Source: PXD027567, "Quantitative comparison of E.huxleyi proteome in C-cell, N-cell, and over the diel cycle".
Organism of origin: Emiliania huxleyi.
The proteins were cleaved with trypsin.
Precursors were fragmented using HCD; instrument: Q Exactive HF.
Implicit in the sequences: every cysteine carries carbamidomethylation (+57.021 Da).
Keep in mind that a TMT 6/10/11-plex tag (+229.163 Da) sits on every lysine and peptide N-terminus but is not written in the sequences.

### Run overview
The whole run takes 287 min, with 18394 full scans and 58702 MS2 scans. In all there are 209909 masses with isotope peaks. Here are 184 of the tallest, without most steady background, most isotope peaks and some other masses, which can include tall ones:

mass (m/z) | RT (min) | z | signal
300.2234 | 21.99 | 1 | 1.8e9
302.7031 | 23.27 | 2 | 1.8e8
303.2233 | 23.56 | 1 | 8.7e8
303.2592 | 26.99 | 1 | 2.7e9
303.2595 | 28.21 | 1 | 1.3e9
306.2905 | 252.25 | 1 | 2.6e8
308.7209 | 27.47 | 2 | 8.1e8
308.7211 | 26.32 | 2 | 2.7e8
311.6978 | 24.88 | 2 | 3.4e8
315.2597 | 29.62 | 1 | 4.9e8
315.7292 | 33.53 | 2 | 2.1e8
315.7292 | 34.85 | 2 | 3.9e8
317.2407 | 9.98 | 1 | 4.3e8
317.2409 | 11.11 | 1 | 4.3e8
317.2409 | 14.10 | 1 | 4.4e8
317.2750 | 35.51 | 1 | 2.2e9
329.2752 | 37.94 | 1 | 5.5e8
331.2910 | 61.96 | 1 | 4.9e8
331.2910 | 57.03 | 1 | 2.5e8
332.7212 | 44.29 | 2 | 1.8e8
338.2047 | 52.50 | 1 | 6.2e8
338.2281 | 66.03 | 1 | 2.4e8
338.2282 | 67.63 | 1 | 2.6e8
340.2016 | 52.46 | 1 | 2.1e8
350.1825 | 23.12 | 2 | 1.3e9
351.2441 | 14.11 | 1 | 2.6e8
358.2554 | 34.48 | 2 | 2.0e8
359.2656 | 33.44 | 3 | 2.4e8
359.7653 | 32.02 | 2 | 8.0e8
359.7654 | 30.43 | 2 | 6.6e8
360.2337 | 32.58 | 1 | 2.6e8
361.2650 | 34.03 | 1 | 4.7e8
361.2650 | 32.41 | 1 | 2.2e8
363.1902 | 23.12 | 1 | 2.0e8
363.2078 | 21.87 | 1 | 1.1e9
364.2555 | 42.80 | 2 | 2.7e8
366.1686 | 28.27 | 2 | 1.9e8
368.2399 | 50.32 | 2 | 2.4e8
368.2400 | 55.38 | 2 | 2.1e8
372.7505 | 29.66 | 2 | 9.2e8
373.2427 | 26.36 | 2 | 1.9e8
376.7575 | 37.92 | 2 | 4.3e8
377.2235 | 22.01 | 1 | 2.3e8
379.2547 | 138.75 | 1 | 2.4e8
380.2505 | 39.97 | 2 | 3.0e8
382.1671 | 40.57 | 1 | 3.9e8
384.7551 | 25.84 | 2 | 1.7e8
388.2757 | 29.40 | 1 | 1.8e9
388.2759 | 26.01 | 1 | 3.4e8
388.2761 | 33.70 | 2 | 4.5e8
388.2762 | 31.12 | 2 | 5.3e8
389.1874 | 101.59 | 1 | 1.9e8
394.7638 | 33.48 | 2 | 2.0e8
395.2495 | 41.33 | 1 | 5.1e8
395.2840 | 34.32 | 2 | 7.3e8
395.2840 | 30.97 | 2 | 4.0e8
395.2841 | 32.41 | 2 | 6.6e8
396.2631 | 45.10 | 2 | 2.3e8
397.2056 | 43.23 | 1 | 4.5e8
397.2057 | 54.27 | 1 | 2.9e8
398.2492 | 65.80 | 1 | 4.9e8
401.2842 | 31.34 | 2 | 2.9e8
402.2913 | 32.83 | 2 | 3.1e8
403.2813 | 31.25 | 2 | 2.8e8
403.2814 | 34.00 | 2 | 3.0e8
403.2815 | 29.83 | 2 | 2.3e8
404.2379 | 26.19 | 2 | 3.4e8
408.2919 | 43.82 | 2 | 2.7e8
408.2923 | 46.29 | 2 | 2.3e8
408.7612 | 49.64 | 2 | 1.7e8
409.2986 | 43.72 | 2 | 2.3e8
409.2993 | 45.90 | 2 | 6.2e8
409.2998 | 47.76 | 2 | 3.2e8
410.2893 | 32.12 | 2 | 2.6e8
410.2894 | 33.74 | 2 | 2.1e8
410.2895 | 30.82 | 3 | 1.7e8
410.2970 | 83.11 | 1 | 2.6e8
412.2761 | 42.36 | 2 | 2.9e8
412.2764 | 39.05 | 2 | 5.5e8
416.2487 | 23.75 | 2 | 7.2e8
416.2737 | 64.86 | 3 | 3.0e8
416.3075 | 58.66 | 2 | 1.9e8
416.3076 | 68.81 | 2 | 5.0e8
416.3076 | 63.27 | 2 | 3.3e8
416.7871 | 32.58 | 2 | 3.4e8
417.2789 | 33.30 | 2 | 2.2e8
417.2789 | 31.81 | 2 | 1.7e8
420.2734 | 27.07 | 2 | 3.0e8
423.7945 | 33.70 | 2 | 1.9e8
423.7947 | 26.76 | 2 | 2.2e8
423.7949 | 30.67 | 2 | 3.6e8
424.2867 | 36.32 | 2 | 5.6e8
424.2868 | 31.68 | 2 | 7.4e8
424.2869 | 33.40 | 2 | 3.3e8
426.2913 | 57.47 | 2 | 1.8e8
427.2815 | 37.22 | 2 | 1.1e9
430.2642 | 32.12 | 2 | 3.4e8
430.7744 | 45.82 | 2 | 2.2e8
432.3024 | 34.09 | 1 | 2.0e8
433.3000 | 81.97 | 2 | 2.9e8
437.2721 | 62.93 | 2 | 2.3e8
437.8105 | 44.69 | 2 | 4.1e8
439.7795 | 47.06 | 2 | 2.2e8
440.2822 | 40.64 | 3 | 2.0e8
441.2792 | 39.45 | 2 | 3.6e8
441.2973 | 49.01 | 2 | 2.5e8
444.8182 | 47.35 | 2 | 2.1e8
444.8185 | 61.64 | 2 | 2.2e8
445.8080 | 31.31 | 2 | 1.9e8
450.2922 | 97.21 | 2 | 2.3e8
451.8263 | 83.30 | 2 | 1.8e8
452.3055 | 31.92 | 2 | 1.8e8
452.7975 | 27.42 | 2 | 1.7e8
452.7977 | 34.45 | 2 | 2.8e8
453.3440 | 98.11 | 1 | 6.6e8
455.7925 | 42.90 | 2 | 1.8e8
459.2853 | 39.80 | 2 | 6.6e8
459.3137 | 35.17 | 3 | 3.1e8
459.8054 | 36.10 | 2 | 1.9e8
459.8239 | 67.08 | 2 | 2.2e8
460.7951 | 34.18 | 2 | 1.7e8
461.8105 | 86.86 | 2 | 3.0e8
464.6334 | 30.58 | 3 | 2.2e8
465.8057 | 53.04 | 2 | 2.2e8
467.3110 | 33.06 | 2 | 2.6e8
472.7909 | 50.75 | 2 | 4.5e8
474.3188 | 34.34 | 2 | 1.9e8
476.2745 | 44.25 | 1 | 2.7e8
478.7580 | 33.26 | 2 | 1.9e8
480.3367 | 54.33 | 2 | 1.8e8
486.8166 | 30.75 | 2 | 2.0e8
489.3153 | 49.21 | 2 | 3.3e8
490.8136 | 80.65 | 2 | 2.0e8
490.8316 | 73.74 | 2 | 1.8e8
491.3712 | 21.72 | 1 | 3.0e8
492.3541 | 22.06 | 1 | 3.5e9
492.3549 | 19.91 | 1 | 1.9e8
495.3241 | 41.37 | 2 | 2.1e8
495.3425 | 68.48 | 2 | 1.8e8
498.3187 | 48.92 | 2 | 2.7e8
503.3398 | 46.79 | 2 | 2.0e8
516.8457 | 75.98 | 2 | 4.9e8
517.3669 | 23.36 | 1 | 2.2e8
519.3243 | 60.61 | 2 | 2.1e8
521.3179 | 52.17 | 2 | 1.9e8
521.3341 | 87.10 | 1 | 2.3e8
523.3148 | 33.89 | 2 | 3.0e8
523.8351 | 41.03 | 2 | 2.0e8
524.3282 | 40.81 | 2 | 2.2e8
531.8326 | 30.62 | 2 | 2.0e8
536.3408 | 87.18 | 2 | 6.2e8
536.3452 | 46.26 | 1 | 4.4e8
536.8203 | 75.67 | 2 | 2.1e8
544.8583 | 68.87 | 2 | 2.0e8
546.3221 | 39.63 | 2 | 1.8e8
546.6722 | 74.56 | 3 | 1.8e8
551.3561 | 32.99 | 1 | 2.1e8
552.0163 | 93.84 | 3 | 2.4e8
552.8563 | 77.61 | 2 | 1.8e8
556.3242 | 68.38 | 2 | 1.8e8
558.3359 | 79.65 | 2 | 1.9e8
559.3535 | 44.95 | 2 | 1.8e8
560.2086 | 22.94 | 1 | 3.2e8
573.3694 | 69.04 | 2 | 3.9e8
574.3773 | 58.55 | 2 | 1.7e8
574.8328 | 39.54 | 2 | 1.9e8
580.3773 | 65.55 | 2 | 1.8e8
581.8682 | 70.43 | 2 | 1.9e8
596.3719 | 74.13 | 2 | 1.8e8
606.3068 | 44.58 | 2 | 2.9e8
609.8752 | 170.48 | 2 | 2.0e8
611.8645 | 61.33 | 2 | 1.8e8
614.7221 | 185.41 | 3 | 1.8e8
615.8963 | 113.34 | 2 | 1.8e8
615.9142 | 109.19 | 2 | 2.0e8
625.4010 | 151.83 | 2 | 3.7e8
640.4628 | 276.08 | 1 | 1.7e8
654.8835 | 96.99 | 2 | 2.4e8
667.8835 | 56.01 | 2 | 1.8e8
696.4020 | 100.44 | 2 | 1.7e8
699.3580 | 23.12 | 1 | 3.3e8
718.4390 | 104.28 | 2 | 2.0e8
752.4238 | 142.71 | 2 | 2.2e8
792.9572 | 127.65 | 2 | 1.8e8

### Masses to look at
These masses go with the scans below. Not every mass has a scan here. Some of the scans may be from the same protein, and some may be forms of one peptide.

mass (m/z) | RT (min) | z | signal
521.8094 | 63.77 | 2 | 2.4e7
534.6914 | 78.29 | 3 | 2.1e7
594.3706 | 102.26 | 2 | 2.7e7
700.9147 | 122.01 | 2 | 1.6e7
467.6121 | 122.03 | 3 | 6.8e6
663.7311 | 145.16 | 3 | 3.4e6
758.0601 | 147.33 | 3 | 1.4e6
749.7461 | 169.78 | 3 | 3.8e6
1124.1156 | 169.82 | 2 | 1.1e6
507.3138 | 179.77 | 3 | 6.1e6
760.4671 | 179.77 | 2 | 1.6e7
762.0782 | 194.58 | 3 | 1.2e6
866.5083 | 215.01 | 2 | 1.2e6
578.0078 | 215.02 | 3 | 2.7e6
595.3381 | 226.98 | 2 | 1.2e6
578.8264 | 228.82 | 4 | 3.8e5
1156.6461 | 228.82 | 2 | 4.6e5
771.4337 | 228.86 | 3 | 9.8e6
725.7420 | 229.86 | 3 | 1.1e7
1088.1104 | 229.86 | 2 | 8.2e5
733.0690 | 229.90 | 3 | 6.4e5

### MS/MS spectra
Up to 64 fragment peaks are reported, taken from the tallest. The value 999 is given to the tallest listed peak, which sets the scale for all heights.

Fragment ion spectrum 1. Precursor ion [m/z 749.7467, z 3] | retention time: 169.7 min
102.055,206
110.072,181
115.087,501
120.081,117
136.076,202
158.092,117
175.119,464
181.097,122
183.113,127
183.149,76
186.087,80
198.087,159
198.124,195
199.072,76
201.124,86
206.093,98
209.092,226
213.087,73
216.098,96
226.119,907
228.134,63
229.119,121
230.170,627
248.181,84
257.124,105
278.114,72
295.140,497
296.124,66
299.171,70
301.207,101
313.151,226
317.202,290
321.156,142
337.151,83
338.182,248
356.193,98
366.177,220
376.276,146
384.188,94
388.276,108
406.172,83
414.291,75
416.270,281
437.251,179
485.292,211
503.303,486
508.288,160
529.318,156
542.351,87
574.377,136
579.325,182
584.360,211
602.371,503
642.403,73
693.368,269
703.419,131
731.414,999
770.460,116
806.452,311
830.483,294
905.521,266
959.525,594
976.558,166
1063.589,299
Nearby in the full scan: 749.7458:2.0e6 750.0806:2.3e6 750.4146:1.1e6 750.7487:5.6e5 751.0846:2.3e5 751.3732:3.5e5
Best candidate: SVSVEVEPQSAVINAAVYR
Assignment confidence: high, 99%
From: Acetyl-CoA carboxylase (EHUX00137_LOCUS42096, A0A7S3X210)
Interpreted peaks: 102.055 immonium E; 136.076 immonium Y; 158.092 y1-NH3; 175.119 y1; 186.087 int(NA); 198.087 int(QS-H2O); 198.124 int(PQ-CO); 201.124 int(VE-CO); 216.098 int(QS); 226.119 int(PQ); 228.134 int(IN); 229.119 int(VE); 230.170 tag ion; 257.124 int(NAA); 295.140 int(PQS-H2O); 299.171 int(INA); 313.151 int(PQS); 317.202 b1; 321.156 y2-NH3; 338.182 y2; 356.193 int(NAAV); 384.188 int(PQSA); 388.276 a2; 416.270 b2; 437.251 y3; 485.292 b3-H2O; 503.303 b3; 508.288 y4; 574.377 a4; 579.325 y5; 584.360 b4-H2O; 602.371 b4; 693.368 y6; 703.419 a5; 731.414 b5; 806.452 y7; 830.483 b6; 905.521 y8; 959.525 b7; 976.558 y9; 1063.589 y10

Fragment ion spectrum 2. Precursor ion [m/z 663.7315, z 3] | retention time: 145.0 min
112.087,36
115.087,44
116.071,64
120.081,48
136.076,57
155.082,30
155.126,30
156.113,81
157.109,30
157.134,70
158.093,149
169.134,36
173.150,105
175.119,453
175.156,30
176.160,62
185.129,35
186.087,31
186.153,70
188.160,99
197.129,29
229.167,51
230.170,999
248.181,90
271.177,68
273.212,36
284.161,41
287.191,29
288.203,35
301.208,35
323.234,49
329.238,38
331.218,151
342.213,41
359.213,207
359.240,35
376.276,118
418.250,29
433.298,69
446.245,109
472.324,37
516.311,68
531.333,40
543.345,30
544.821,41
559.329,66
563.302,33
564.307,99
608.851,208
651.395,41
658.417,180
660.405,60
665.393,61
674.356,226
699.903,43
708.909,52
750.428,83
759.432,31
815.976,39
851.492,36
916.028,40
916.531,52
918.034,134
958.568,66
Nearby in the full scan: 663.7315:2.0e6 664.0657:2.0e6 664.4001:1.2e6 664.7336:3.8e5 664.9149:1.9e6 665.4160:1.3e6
Best candidate: ESLDKGQLSTLALR
Assignment confidence: high, 99%
From: Acetyl-CoA carboxylase (EHUX00137_LOCUS42096, A0A7S3X210)
Interpreted peaks: 112.087 immonium R-NH3; 157.109 y1-H2O; 157.134 int(LA-CO); 158.093 y1-NH3; 175.119 y1; 185.129 int(LA); 186.087 int(GQ); 230.170 tag ion; 271.177 y2-NH3; 287.191 y5(2+); 288.203 y2; 331.218 a1; 342.213 y3-NH3; 359.213 b1; 359.240 y3; 418.250 a2; 446.245 b2; 472.324 y4; 516.311 b5(2+); 531.333 a3; 543.345 int(KGQ); 544.821 b6(2+); 559.329 b3; 608.851 b7(2+); 658.417 y10(2+); 660.405 y6; 665.393 b8(2+); 674.356 b4; 699.903 b9-H2O(2+); 708.909 b9(2+); 750.428 b10-H2O(2+); 759.432 b10(2+); 815.976 b11(2+); 851.492 b12(2+); 958.568 y9

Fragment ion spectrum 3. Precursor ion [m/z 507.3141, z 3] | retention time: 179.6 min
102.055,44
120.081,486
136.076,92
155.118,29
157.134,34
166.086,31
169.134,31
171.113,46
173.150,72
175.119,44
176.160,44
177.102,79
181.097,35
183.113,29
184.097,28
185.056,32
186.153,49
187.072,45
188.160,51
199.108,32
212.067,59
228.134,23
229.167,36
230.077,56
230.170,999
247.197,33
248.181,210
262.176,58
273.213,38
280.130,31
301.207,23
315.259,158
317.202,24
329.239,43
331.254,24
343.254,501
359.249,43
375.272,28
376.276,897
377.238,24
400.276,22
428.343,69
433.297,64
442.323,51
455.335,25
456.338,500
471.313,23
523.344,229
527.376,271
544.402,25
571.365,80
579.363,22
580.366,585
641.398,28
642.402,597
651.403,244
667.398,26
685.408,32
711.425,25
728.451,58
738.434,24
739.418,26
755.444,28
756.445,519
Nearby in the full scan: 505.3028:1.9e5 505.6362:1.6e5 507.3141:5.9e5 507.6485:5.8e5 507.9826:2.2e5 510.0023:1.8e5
Best candidate: LIADNIAGFK
Assignment confidence: high, 99%
From: Acetyl-CoA carboxylase (EHUX00137_LOCUS42096, A0A7S3X210)
Interpreted peaks: 120.081 immonium F; 187.072 int(AD); 228.134 int(NI); 230.077 int(DN); 230.170 tag ion; 262.176 y2(2+); 315.259 a1; 343.254 b1; 359.249 y1-NH3; 376.276 y1; 428.343 a2; 456.338 b2; 523.344 y2; 527.376 b3; 580.366 y3; 642.402 b4; 651.403 y4; 728.451 a5; 738.434 b5-H2O; 739.418 b5-NH3; 756.445 b5

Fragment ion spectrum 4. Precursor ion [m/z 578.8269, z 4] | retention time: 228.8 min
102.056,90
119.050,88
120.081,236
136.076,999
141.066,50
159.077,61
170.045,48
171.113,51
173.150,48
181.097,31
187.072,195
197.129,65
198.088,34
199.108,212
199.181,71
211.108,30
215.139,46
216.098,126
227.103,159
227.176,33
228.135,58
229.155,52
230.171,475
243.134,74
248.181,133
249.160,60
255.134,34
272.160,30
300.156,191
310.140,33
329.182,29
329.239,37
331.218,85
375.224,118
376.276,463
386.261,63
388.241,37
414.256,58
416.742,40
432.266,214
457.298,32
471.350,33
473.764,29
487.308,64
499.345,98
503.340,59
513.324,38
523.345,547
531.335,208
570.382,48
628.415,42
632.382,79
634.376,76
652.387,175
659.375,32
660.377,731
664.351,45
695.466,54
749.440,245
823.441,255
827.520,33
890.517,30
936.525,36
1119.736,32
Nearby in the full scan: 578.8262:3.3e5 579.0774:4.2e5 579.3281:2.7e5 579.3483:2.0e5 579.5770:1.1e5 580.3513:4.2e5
Best candidate: TTVEYLGELLNTPEFK
Assignment confidence: high, 99%
From: Acetyl-CoA carboxylase (EHUX00137_LOCUS42096, A0A7S3X210)
Interpreted peaks: 102.056 immonium E; 120.081 immonium F; 136.076 immonium Y; 159.077 int(GE-CO); 171.113 int(LG); 181.097 int(TP-H2O); 187.072 int(GE); 198.088 int(NT-H2O); 199.108 int(TP); 199.181 int(LL-CO); 215.139 int(EL-CO); 216.098 int(NT); 227.103 int(PE); 227.176 int(LL); 228.135 int(LN); 230.171 tag ion; 243.134 int(EL); 300.156 int(LGE); 329.182 int(LNT); 331.218 b1; 375.224 y4(2+); 376.276 y1; 414.256 b2-H2O; 416.742 y5-H2O(2+); 432.266 b2; 473.764 y6-H2O(2+); 503.340 a3; 513.324 b3-H2O; 523.345 y2; 531.335 b3; 632.382 a4; 634.376 y3-H2O; 652.387 y3; 660.377 b4; 749.440 y4; 823.441 b5; 936.525 b6

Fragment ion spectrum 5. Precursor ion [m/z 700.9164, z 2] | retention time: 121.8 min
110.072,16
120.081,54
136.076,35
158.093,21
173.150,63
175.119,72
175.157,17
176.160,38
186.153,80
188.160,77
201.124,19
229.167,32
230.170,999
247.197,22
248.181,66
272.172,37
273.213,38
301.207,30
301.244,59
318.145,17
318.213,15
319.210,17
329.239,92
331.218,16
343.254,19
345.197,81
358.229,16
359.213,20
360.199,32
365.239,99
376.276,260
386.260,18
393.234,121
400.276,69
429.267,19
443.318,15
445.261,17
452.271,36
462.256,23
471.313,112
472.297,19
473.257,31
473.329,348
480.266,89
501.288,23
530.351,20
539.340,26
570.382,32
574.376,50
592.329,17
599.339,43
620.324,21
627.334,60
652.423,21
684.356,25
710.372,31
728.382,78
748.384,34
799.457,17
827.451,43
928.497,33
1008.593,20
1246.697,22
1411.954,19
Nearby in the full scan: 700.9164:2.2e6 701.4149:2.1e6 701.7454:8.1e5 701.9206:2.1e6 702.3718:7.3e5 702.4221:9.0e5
Best candidate: YSFTVTPK
Assignment confidence: high, 99%
From: Acetyl-CoA carboxylase (EHUX00137_LOCUS42096, A0A7S3X210)
Interpreted peaks: 120.081 immonium F; 136.076 immonium Y; 230.170 tag ion; 365.239 a1; 376.276 y1; 393.234 b1; 452.271 a2; 462.256 b2-H2O; 473.329 y2; 480.266 b2; 574.376 y3; 599.339 a3; 627.334 b3; 710.372 b4-H2O; 728.382 b4; 799.457 a5; 827.451 b5; 928.497 b6; 1008.593 y7

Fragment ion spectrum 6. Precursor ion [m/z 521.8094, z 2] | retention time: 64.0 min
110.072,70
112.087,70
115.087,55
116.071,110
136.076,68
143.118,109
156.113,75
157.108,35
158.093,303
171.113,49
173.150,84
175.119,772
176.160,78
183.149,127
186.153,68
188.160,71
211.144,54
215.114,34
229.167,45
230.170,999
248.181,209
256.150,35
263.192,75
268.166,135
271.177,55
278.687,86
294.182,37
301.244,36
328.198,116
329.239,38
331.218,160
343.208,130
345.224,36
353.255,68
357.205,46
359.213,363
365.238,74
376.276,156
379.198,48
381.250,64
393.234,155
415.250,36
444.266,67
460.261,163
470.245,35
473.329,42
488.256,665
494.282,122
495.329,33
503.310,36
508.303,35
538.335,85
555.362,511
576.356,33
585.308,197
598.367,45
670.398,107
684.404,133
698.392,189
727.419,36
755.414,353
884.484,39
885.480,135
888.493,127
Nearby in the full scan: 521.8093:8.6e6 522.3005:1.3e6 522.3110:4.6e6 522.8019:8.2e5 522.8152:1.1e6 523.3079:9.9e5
Best candidate: EEPLGLR
Assignment confidence: high, 99%
From: Acetyl-CoA carboxylase (EHUX00137_LOCUS42096, A0A7S3X210)
Interpreted peaks: 112.087 immonium R-NH3; 143.118 int(LG-CO); 157.108 y1-H2O; 158.093 y1-NH3; 171.113 int(LG); 175.119 y1; 183.149 int(PL-CO); 211.144 int(PL); 230.170 tag ion; 268.166 int(PLG); 271.177 y2-NH3; 328.198 y3-NH3; 331.218 a1; 345.224 y3; 359.213 b1; 381.250 int(PLGL); 460.261 a2; 470.245 b2-H2O; 488.256 b2; 538.335 y5-NH3; 555.362 y5; 585.308 b3; 670.398 a4; 684.404 y6; 698.392 b4; 727.419 a5; 755.414 b5

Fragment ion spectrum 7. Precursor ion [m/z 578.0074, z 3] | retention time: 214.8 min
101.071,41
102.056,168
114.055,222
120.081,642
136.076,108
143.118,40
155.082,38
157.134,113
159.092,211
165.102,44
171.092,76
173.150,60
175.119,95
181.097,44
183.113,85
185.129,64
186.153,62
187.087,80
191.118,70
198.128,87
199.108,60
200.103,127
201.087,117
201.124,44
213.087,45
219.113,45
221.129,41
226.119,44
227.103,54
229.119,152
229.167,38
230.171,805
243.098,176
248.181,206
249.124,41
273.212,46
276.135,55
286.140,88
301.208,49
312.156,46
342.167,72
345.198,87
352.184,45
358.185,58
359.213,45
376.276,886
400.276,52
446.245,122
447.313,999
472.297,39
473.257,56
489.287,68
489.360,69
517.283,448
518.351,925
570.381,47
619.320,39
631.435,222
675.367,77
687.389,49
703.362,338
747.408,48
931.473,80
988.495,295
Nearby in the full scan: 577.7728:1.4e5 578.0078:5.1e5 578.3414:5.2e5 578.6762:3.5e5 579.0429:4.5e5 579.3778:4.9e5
Best candidate: DTAWLDGLIAAK
Assignment confidence: high, 99%
From: Acetyl-CoA carboxylase (EHUX00137_LOCUS42096, A0A7S3X210)
Interpreted peaks: 157.134 int(IA-CO); 159.092 immonium W; 185.129 int(IA); 201.124 int(LD-CO); 229.119 int(LD); 230.171 tag ion; 286.140 int(LDG); 345.198 b1; 376.276 y1; 446.245 b2; 447.313 y2; 489.287 a3; 517.283 b3; 518.351 y3; 631.435 y4; 675.367 a4; 703.362 b4; 931.473 b6; 988.495 b7

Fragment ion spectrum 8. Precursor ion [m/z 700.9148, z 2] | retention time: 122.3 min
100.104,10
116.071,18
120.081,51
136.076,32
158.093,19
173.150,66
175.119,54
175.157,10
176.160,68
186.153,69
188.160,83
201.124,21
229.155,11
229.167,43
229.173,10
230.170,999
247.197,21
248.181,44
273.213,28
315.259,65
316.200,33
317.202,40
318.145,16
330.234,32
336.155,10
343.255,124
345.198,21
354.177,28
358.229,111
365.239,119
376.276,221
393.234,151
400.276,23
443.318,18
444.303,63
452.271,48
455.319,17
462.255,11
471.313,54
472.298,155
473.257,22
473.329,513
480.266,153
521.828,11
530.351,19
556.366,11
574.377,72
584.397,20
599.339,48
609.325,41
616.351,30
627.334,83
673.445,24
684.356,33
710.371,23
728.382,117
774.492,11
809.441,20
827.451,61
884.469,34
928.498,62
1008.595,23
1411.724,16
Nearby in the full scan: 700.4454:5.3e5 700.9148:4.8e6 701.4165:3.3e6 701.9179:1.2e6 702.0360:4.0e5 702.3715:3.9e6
The same precursor as scan 5. Shared peaks include scan 5's b3, b4, b5, b6, y1, y2, y3 and y7.
Best candidate: YSFTVTPK
Assignment confidence: high, 99%
From: Acetyl-CoA carboxylase (EHUX00137_LOCUS42096, A0A7S3X210)
Interpreted peaks: 120.081 immonium F; 136.076 immonium Y; 201.124 int(TV); 230.170 tag ion; 318.145 int(SFT-H2O); 336.155 int(SFT); 365.239 a1; 376.276 y1; 393.234 b1; 452.271 a2; 455.319 y2-H2O; 462.255 b2-H2O; 473.329 y2; 480.266 b2; 556.366 y3-H2O; 574.377 y3; 599.339 a3; 609.325 b3-H2O; 627.334 b3; 673.445 y4; 710.371 b4-H2O; 728.382 b4; 774.492 y5; 809.441 b5-H2O; 827.451 b5; 928.498 b6; 1008.595 y7

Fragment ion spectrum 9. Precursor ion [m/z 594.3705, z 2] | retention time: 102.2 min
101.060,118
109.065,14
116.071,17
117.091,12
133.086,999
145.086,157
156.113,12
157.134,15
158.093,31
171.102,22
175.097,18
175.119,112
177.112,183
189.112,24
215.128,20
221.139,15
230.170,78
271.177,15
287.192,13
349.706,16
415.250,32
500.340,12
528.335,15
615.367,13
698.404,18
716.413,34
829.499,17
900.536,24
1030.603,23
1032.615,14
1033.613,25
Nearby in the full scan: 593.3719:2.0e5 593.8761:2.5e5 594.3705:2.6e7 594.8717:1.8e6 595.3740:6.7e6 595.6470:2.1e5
Best candidate: GQLSTLALR
Assignment confidence: high, 99%
From: Acetyl-CoA carboxylase (EHUX00137_LOCUS42096, A0A7S3X210)
Interpreted peaks: 158.093 y1-NH3; 175.119 y1; 230.170 tag ion; 271.177 y2-NH3; 287.192 b1; 415.250 b2; 500.340 a3; 528.335 b3; 615.367 b4; 698.404 b5-H2O; 716.413 b5; 829.499 b6; 900.536 b7

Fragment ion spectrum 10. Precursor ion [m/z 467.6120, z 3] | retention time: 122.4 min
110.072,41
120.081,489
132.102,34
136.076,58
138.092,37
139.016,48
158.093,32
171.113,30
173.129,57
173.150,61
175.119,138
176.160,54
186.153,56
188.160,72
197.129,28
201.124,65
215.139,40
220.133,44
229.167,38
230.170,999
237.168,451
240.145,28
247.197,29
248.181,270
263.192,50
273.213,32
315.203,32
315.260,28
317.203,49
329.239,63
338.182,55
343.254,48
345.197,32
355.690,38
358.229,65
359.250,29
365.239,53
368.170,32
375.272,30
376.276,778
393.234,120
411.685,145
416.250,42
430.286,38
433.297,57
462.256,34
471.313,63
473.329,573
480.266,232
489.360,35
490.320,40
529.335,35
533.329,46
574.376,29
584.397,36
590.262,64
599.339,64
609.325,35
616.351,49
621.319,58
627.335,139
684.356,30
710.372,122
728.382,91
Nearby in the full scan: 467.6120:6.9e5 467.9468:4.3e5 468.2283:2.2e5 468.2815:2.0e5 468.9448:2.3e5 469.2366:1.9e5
The same neutral mass as scan 8, at another charge and at about the same time. Shared peaks include scan 8's b1, b2, b3, b4, y1, y2 and y3.
Best candidate: YSFTVTPK
Assignment confidence: high, 99%
From: Acetyl-CoA carboxylase (EHUX00137_LOCUS42096, A0A7S3X210)
Interpreted peaks: 120.081 immonium F; 136.076 immonium Y; 173.129 int(TV-CO); 201.124 int(TV); 230.170 tag ion; 237.168 y2(2+); 359.250 y1-NH3; 365.239 a1; 376.276 y1; 393.234 b1; 462.256 b2-H2O; 473.329 y2; 480.266 b2; 574.376 y3; 599.339 a3; 609.325 b3-H2O; 627.335 b3; 710.372 b4-H2O; 728.382 b4

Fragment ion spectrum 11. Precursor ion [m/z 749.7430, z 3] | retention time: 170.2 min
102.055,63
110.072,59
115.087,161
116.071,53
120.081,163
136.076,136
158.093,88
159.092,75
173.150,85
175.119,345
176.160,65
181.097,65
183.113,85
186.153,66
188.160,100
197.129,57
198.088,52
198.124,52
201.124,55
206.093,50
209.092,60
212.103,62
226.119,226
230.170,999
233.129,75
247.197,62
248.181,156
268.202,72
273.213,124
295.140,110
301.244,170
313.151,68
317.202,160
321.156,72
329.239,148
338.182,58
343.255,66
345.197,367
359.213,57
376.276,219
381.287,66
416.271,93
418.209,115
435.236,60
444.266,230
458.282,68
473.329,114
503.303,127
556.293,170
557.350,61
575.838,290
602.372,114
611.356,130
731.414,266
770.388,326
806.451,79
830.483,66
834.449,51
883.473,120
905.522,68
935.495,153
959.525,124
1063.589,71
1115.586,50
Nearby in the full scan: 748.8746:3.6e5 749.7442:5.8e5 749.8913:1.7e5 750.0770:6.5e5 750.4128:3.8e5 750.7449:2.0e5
The same precursor as scan 1. Recurring here: scan 1's b5, b6, b7, y1, y2, y7, y8 and y10.
Best candidate: SVSVEVEPQSAVINAAVYR
Assignment confidence: high, 99%
From: Acetyl-CoA carboxylase (EHUX00137_LOCUS42096, A0A7S3X210)
Interpreted peaks: 102.055 immonium E; 136.076 immonium Y; 158.093 y1-NH3; 175.119 y1; 230.170 tag ion; 295.140 int(PQS-H2O); 313.151 int(PQS); 317.202 b1; 321.156 y2-NH3; 338.182 y2; 416.271 b2; 503.303 b3; 602.372 b4; 731.414 b5; 806.451 y7; 830.483 b6; 905.522 y8; 959.525 b7; 1063.589 y10

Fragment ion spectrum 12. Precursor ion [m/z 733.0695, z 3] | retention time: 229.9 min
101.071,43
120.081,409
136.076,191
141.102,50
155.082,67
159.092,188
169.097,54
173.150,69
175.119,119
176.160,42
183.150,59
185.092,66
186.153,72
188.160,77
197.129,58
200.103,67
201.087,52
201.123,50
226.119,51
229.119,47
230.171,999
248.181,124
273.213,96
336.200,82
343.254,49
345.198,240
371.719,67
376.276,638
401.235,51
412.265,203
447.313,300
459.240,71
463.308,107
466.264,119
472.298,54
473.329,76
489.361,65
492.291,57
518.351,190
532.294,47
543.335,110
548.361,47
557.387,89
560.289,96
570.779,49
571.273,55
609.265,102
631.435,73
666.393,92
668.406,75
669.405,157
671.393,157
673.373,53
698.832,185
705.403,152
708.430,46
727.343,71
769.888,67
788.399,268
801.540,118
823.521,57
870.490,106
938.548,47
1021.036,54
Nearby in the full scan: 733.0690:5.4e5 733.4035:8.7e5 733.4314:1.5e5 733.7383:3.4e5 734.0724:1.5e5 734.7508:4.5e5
Compared with scan 7, this peptide measures about 465.19 Da heavier. Shared peaks include scan 7's b1, y1, y2, y3 and y4.
Best candidate: DNTLDTAWLDGLIAAK with a sodium ion in place of a proton (+21.982 Da); the site is not settled
Assignment confidence: fairly high, 90%
From: Acetyl-CoA carboxylase (EHUX00137_LOCUS42096, A0A7S3X210)
Interpreted peaks: 159.092 immonium W; 230.171 tag ion; 345.198 b1; 376.276 y1; 447.313 y2; 459.240 b2; 518.351 y3; 532.294 a3; 560.289 b3; 631.435 y4; 673.373 b4; 705.403 y11(2+); 788.399 b5; 801.540 y6; 938.548 y7

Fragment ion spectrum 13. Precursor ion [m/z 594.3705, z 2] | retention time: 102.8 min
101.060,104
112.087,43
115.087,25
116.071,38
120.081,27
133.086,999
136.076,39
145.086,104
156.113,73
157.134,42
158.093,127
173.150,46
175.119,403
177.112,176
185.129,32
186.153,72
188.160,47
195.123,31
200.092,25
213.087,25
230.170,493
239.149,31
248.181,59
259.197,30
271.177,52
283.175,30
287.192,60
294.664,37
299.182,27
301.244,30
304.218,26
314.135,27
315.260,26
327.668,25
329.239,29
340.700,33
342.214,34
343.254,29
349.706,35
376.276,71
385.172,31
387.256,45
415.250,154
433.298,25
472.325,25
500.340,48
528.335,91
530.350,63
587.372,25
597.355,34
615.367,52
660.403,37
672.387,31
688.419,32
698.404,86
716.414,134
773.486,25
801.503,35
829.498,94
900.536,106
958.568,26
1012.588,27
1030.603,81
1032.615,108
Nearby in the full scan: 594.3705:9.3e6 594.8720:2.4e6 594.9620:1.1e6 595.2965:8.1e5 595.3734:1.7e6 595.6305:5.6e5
Same precursor as scan 9. The peaks in common include scan 9's b1, b2, b3, b4, b5, b6, b7 and y1.
Best candidate: GQLSTLALR
Assignment confidence: high, 99%
From: Acetyl-CoA carboxylase (EHUX00137_LOCUS42096, A0A7S3X210)
Interpreted peaks: 112.087 immonium R-NH3; 158.093 y1-NH3; 175.119 y1; 230.170 tag ion; 259.197 a1; 271.177 y2-NH3; 287.192 b1; 342.214 y3-NH3; 387.256 a2; 415.250 b2; 472.325 y4; 500.340 a3; 528.335 b3; 587.372 a4; 597.355 b4-H2O; 615.367 b4; 660.403 y6; 688.419 a5; 698.404 b5-H2O; 716.414 b5; 773.486 y7; 801.503 a6; 829.498 b6; 900.536 b7

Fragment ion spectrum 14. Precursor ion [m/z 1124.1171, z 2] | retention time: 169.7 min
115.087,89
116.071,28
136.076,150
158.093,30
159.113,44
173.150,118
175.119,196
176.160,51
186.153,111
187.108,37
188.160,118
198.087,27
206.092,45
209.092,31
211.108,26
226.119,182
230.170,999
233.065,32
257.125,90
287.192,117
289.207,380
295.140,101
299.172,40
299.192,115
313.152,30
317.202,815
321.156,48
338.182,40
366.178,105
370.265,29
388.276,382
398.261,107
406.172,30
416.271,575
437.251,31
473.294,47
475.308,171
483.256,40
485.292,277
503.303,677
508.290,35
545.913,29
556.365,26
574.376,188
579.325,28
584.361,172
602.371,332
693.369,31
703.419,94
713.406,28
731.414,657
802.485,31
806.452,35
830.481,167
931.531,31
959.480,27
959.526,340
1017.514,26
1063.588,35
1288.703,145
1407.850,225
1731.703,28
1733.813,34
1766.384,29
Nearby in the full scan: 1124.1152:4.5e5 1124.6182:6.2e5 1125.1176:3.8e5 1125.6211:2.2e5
Same neutral mass as scan 1, in a different charge state and at about the same time. Recurring here: that scan's y1, y2, y3, y4, y5, y6, y7 and y10.
Best candidate: SVSVEVEPQSAVINAAVYR
Assignment confidence: high, 99%
From: Acetyl-CoA carboxylase (EHUX00137_LOCUS42096, A0A7S3X210)
Interpreted peaks: 136.076 immonium Y; 158.093 y1-NH3; 159.113 int(VS-CO); 175.119 y1; 187.108 int(VS); 226.119 int(PQ); 230.170 tag ion; 257.125 int(NAA); 289.207 a1; 295.140 int(PQS-H2O); 299.172 int(INA); 313.152 int(PQS); 317.202 b1; 321.156 y2-NH3; 338.182 y2; 388.276 a2; 398.261 b2-H2O; 416.271 b2; 437.251 y3; 475.308 a3; 483.256 int(PQSAV); 485.292 b3-H2O; 503.303 b3; 508.290 y4; 574.376 a4; 579.325 y5; 584.361 b4-H2O; 602.371 b4; 693.369 y6; 703.419 a5; 713.406 b5-H2O; 731.414 b5; 802.485 a6; 806.452 y7; 830.481 b6; 931.531 a7; 959.526 b7; 1063.588 y10; 1288.703 y12

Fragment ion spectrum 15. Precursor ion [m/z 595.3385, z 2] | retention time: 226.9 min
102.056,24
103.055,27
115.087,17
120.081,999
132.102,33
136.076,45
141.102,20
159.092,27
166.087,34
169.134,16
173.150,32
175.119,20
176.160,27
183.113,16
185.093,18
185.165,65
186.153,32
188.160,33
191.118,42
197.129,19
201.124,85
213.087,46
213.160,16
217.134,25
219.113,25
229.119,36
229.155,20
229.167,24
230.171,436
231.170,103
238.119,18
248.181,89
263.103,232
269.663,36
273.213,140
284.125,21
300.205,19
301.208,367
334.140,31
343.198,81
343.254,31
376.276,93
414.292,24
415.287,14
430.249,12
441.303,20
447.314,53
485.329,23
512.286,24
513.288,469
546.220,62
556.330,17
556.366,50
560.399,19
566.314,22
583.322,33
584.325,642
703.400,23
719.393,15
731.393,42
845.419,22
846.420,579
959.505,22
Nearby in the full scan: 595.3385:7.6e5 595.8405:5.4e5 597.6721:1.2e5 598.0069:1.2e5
Best candidate: APDAFDLVL
Assignment confidence: high, 99%
From: Acetyl-CoA carboxylase (EHUX00137_LOCUS42096, A0A7S3X210)
Interpreted peaks: 120.081 immonium F; 132.102 y1; 185.093 int(PD-CO); 191.118 int(AF-CO); 201.124 int(DL-CO); 213.087 int(PD); 213.160 y2-H2O; 219.113 int(AF); 229.119 int(DL); 230.171 tag ion; 231.170 y2; 263.103 int(FD); 273.213 a1; 284.125 int(PDA); 301.208 b1; 334.140 int(DAF); 513.288 b3; 546.220 int(PDAFD); 556.330 a4; 566.314 b4-H2O; 584.325 b4; 703.400 a5; 731.393 b5; 846.420 b6; 959.505 b7

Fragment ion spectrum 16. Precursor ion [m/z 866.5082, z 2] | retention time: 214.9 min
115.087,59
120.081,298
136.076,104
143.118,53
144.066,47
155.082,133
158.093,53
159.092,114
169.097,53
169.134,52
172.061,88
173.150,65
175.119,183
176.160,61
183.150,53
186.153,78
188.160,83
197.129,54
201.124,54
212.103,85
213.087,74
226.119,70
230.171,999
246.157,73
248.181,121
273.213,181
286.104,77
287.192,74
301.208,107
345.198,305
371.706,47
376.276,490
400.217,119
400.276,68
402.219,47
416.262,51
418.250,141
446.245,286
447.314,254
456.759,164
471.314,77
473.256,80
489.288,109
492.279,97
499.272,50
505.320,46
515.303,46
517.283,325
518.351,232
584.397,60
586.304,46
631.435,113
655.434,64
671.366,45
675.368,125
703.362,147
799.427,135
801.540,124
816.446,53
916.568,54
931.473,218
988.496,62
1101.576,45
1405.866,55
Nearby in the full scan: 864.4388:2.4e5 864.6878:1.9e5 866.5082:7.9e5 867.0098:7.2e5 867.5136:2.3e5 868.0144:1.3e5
The same neutral mass as scan 7, in a different charge state and at about the same time. Shared peaks include that scan's b3, b4, b6, b7, y1, y2, y3 and y4.
Best candidate: DTAWLDGLIAAK
Assignment confidence: high, 99%
From: Acetyl-CoA carboxylase (EHUX00137_LOCUS42096, A0A7S3X210)
Interpreted peaks: 159.092 immonium W; 230.171 tag ion; 345.198 b1; 376.276 y1; 418.250 a2; 446.245 b2; 447.314 y2; 489.288 a3; 499.272 b3-H2O; 517.283 b3; 518.351 y3; 631.435 y4; 675.368 a4; 703.362 b4; 801.540 y6; 816.446 b5; 916.568 y7; 931.473 b6; 988.496 b7; 1101.576 b8

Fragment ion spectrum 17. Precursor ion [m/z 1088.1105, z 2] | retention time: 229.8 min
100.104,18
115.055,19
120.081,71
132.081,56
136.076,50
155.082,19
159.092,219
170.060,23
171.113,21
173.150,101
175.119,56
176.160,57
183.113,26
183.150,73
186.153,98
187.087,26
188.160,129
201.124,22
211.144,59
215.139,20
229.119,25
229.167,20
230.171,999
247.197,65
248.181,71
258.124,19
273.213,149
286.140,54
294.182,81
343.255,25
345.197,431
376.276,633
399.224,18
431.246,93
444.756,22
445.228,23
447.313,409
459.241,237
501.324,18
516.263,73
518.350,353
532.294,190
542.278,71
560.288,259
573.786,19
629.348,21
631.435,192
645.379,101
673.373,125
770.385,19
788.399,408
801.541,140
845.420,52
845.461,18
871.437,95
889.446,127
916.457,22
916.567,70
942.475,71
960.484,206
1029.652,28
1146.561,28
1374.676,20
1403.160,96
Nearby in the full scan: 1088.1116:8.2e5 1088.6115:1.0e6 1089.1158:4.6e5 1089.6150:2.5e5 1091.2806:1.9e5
Relative to scan 12, the neutral mass is about 21.98 Da lighter. The peaks in common include that scan's b3, b4, b5, y1, y2, y3, y4 and y6. Shifted by that mass: that scan's y7 to 916.567.
Best candidate: DNTLDTAWLDGLIAAK
Assignment confidence: high, 99%
From: Acetyl-CoA carboxylase (EHUX00137_LOCUS42096, A0A7S3X210)
Interpreted peaks: 159.092 immonium W; 171.113 int(GL); 201.124 int(LD-CO); 215.139 int(TL); 229.119 int(LD); 230.171 tag ion; 258.124 int(AW); 286.140 int(LDG); 345.197 b1; 376.276 y1; 399.224 int(LDGL); 431.246 a2; 447.313 y2; 459.241 b2; 501.324 y3-NH3; 518.350 y3; 532.294 a3; 542.278 b3-H2O; 560.288 b3; 631.435 y4; 645.379 a4; 673.373 b4; 770.385 b5-H2O; 788.399 b5; 801.541 y6; 871.437 b6-H2O; 889.446 b6; 916.567 y7; 942.475 b7-H2O; 960.484 b7; 1029.652 y8; 1146.561 b8; 1374.676 b10

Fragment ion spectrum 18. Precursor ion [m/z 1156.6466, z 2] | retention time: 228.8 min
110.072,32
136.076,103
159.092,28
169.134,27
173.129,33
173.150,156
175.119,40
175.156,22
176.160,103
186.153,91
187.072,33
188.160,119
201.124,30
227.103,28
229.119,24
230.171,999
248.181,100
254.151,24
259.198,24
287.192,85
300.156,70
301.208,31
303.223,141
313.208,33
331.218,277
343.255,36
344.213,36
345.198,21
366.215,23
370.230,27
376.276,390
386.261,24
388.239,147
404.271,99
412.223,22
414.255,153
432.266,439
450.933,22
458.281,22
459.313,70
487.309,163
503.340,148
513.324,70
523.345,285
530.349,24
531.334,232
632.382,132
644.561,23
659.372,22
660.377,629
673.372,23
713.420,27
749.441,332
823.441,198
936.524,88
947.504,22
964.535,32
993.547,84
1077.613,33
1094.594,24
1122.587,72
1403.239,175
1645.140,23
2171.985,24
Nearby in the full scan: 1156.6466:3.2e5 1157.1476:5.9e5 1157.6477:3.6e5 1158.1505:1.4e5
Same neutral mass as scan 4, at another charge and at about the same time. Recurring here: scan 4's b2, b3, b4, b5, b6, y1, y2 and y4.
Best candidate: TTVEYLGELLNTPEFK
Assignment confidence: high, 99%
From: Acetyl-CoA carboxylase (EHUX00137_LOCUS42096, A0A7S3X210)
Interpreted peaks: 136.076 immonium Y; 173.129 int(TV-CO); 187.072 int(GE); 201.124 int(TV); 227.103 int(PE); 229.119 int(VE); 230.171 tag ion; 300.156 int(LGE); 303.223 a1; 331.218 b1; 376.276 y1; 404.271 a2; 414.255 b2-H2O; 432.266 b2; 503.340 a3; 513.324 b3-H2O; 523.345 y2; 531.334 b3; 632.382 a4; 660.377 b4; 749.441 y4; 823.441 b5; 936.524 b6; 947.504 y6-NH3; 964.535 y6; 993.547 b7; 1077.613 y7; 1094.594 a8; 1122.587 b8

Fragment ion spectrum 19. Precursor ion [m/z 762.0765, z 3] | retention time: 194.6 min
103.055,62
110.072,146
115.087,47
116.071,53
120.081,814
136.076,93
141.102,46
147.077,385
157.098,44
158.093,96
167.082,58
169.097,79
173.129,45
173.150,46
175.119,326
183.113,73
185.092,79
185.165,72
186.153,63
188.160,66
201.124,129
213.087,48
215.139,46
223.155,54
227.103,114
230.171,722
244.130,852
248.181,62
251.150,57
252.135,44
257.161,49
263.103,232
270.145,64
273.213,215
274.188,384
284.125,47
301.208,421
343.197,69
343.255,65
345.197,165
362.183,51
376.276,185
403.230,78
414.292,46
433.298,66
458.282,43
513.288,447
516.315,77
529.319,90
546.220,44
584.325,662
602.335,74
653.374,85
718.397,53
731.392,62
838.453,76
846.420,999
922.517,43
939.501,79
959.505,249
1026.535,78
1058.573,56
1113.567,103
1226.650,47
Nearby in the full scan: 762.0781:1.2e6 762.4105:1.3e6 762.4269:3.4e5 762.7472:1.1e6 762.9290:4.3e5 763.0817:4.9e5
Compared with scan 15, this peptide measures about 1094.55 Da heavier. Recurring here: scan 15's b1, b3, b4, b5, b6 and b7. Shifted by that mass: scan 15's y1 to 1226.650 (y11 here).
Best candidate: APDAFDLVLSSTGQHIEVR
Assignment confidence: high, 99%
From: Acetyl-CoA carboxylase (EHUX00137_LOCUS42096, A0A7S3X210)
Interpreted peaks: 110.072 immonium H; 120.081 immonium F; 158.093 y1-NH3; 173.129 int(LS-CO); 175.119 y1; 183.113 int(LS-H2O); 185.092 int(PD-CO); 201.124 int(LS); 213.087 int(PD); 223.155 int(HI-CO); 230.171 tag ion; 251.150 int(HI); 257.161 y2-NH3; 263.103 int(FD); 273.213 a1; 274.188 y2; 284.125 int(PDA); 301.208 b1; 403.230 y3; 513.288 b3; 516.315 y4; 546.220 int(PDAFD); 584.325 b4; 653.374 y5; 731.392 b5; 838.453 y7; 846.420 b6; 939.501 y8; 959.505 b7; 1026.535 y9; 1058.573 b8; 1113.567 y10; 1226.650 y11

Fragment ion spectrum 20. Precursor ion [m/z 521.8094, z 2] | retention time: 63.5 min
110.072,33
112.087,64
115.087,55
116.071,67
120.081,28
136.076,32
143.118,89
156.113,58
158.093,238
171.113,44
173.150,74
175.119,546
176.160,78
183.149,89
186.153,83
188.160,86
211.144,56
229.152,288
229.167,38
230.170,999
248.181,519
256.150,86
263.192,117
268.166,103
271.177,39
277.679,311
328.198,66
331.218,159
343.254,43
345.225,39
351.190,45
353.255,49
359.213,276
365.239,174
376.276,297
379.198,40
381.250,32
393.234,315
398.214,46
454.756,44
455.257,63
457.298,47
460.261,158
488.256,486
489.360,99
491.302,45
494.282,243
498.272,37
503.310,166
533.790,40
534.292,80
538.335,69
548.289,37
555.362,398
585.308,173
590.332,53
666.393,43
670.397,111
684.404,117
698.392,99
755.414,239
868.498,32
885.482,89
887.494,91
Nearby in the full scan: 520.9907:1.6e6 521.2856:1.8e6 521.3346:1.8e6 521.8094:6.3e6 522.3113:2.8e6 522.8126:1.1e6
Same precursor as scan 6. The peaks in common include that scan's b2, b3, b4, b5, y1, y3, y5 and y6.
Best candidate: EEPLGLR
Assignment confidence: high, 99%
From: Acetyl-CoA carboxylase (EHUX00137_LOCUS42096, A0A7S3X210)
Interpreted peaks: 112.087 immonium R-NH3; 158.093 y1-NH3; 175.119 y1; 230.170 tag ion; 268.166 int(PLG); 271.177 y2-NH3; 328.198 y3-NH3; 331.218 a1; 345.225 y3; 359.213 b1; 381.250 int(PLGL); 460.261 a2; 488.256 b2; 538.335 y5-NH3; 555.362 y5; 585.308 b3; 666.393 y6-H2O; 670.397 a4; 684.404 y6; 698.392 b4; 755.414 b5; 868.498 b6

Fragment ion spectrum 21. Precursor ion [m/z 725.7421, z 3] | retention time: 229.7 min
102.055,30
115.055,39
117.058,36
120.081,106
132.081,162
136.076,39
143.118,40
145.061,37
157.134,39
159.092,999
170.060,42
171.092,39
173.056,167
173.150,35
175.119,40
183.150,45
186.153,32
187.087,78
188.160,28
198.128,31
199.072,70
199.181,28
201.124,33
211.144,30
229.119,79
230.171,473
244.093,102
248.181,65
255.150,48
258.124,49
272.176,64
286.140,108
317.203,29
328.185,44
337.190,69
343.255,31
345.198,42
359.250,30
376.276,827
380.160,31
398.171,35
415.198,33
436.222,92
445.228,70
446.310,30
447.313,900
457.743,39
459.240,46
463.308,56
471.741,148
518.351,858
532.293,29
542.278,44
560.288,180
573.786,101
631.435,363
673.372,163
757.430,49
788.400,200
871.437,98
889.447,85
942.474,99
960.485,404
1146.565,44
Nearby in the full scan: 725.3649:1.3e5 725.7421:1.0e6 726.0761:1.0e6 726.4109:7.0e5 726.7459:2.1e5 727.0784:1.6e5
Same neutral mass as scan 17, in a different charge state and at about the same time. Shared peaks include that scan's b5, b6, b7, b8, y1, y2, y3 and y4.
Best candidate: DNTLDTAWLDGLIAAK
Assignment confidence: high, 99%
From: Acetyl-CoA carboxylase (EHUX00137_LOCUS42096, A0A7S3X210)
Interpreted peaks: 145.061 int(DG-CO); 159.092 immonium W; 173.056 int(DG); 201.124 int(LD-CO); 229.119 int(LD); 230.171 tag ion; 258.124 int(AW); 286.140 int(LDG); 317.203 a1; 345.198 b1; 359.250 y1-NH3; 376.276 y1; 415.198 int(WLD); 447.313 y2; 459.240 b2; 518.351 y3; 532.293 a3; 542.278 b3-H2O; 560.288 b3; 631.435 y4; 673.372 b4; 788.400 b5; 871.437 b6-H2O; 889.447 b6; 942.474 b7-H2O; 960.485 b7; 1146.565 b8

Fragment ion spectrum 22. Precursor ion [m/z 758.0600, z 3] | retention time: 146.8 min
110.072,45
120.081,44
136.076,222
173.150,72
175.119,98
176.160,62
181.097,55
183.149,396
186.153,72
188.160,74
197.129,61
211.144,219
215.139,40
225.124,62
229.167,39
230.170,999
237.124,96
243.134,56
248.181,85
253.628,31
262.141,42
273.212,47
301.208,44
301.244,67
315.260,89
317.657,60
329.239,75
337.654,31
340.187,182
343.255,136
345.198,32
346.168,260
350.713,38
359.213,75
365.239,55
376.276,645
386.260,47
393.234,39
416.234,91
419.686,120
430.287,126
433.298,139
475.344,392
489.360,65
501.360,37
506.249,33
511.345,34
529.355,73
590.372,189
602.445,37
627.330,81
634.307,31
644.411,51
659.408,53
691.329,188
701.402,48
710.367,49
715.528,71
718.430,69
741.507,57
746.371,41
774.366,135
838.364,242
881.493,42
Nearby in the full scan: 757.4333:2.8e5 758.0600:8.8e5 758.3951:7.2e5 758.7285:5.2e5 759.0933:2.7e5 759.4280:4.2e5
Best candidate: EM[+15.9949]QGM[+15.9949]PLELTYQDVK
Assignment confidence: high, 99%
From: Acetyl-CoA carboxylase (EHUX00137_LOCUS42096, A0A7S3X210)
Interpreted peaks: 136.076 immonium Y; 230.170 tag ion; 340.187 int(PLE); 350.713 y4-H2O(2+); 359.213 b1; 376.276 y1; 475.344 y2; 506.249 b2; 590.372 y3; 627.330 b4-CH4SO; 634.307 b3; 691.329 b4; 701.402 y4-NH3; 718.430 y4; 774.366 b5-CH4SO; 838.364 b5; 881.493 y5

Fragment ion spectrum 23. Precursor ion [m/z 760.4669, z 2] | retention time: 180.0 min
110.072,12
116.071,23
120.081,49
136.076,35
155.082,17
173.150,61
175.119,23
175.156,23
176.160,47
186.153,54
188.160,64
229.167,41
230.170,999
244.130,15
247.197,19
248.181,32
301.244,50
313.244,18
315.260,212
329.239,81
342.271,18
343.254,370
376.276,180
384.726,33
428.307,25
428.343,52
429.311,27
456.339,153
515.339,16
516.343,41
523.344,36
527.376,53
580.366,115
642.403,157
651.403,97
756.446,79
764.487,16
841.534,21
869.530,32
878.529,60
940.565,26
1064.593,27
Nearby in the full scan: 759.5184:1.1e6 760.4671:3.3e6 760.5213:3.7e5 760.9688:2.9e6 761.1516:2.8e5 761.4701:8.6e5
The same neutral mass as scan 3, at another charge and at about the same time. Shared peaks include that scan's b2, b3, b4, b5, y1, y2, y3 and y4.
Best candidate: LIADNIAGFK
Assignment confidence: high, 99%
From: Acetyl-CoA carboxylase (EHUX00137_LOCUS42096, A0A7S3X210)
Interpreted peaks: 120.081 immonium F; 230.170 tag ion; 315.260 a1; 343.254 b1; 376.276 y1; 428.343 a2; 456.339 b2; 523.344 y2; 527.376 b3; 580.366 y3; 642.403 b4; 651.403 y4; 756.446 b5; 764.487 y5; 841.534 a6; 869.530 b6; 878.529 y6; 940.565 b7; 1064.593 y8

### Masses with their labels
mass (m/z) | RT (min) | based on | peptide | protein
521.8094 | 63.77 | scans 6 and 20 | EEPLGLR | Acetyl-CoA carboxylase (A0A7S3X210)
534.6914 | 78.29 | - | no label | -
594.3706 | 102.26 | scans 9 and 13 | GQLSTLALR | Acetyl-CoA carboxylase (A0A7S3X210)
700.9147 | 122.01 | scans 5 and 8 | YSFTVTPK | Acetyl-CoA carboxylase (A0A7S3X210)
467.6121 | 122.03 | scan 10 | YSFTVTPK | Acetyl-CoA carboxylase (A0A7S3X210)
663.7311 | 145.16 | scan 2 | ESLDKGQLSTLALR | Acetyl-CoA carboxylase (A0A7S3X210)
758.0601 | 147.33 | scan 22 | EM[+15.9949]QGM[+15.9949]PLELTYQDVK | Acetyl-CoA carboxylase (A0A7S3X210)
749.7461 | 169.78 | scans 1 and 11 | SVSVEVEPQSAVINAAVYR | Acetyl-CoA carboxylase (A0A7S3X210)
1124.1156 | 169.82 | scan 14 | SVSVEVEPQSAVINAAVYR | Acetyl-CoA carboxylase (A0A7S3X210)
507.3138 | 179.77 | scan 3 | LIADNIAGFK | Acetyl-CoA carboxylase (A0A7S3X210)
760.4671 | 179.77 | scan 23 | LIADNIAGFK | Acetyl-CoA carboxylase (A0A7S3X210)
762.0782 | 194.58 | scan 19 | APDAFDLVLSSTGQHIEVR | Acetyl-CoA carboxylase (A0A7S3X210)
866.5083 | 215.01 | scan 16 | DTAWLDGLIAAK | Acetyl-CoA carboxylase (A0A7S3X210)
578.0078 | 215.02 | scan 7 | DTAWLDGLIAAK | Acetyl-CoA carboxylase (A0A7S3X210)
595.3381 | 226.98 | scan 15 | APDAFDLVL | Acetyl-CoA carboxylase (A0A7S3X210)
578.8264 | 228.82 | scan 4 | TTVEYLGELLNTPEFK | Acetyl-CoA carboxylase (A0A7S3X210)
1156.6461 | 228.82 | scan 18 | TTVEYLGELLNTPEFK | Acetyl-CoA carboxylase (A0A7S3X210)
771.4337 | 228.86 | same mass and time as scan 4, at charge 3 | TTVEYLGELLNTPEFK | Acetyl-CoA carboxylase (A0A7S3X210)
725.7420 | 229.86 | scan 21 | DNTLDTAWLDGLIAAK | Acetyl-CoA carboxylase (A0A7S3X210)
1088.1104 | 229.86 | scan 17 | DNTLDTAWLDGLIAAK | Acetyl-CoA carboxylase (A0A7S3X210)
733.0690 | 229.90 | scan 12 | DNTLDTAWLDGLIAAK + a sodium ion in place of a proton (+21.982 Da) (site open) | Acetyl-CoA carboxylase (A0A7S3X210)

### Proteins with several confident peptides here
- Scans 1, 2, 3, 4, 5, 6, 7, 8, 9, 10, 11, 12, 13, 14, 15, 16, 17, 18, 19, 20, 21, 22 and 23: 12 peptides of Acetyl-CoA carboxylase (EHUX00137_LOCUS42096, A0A7S3X210). These scans cover residues 572-622, 626-691 and 715-721 of its 2008 residues.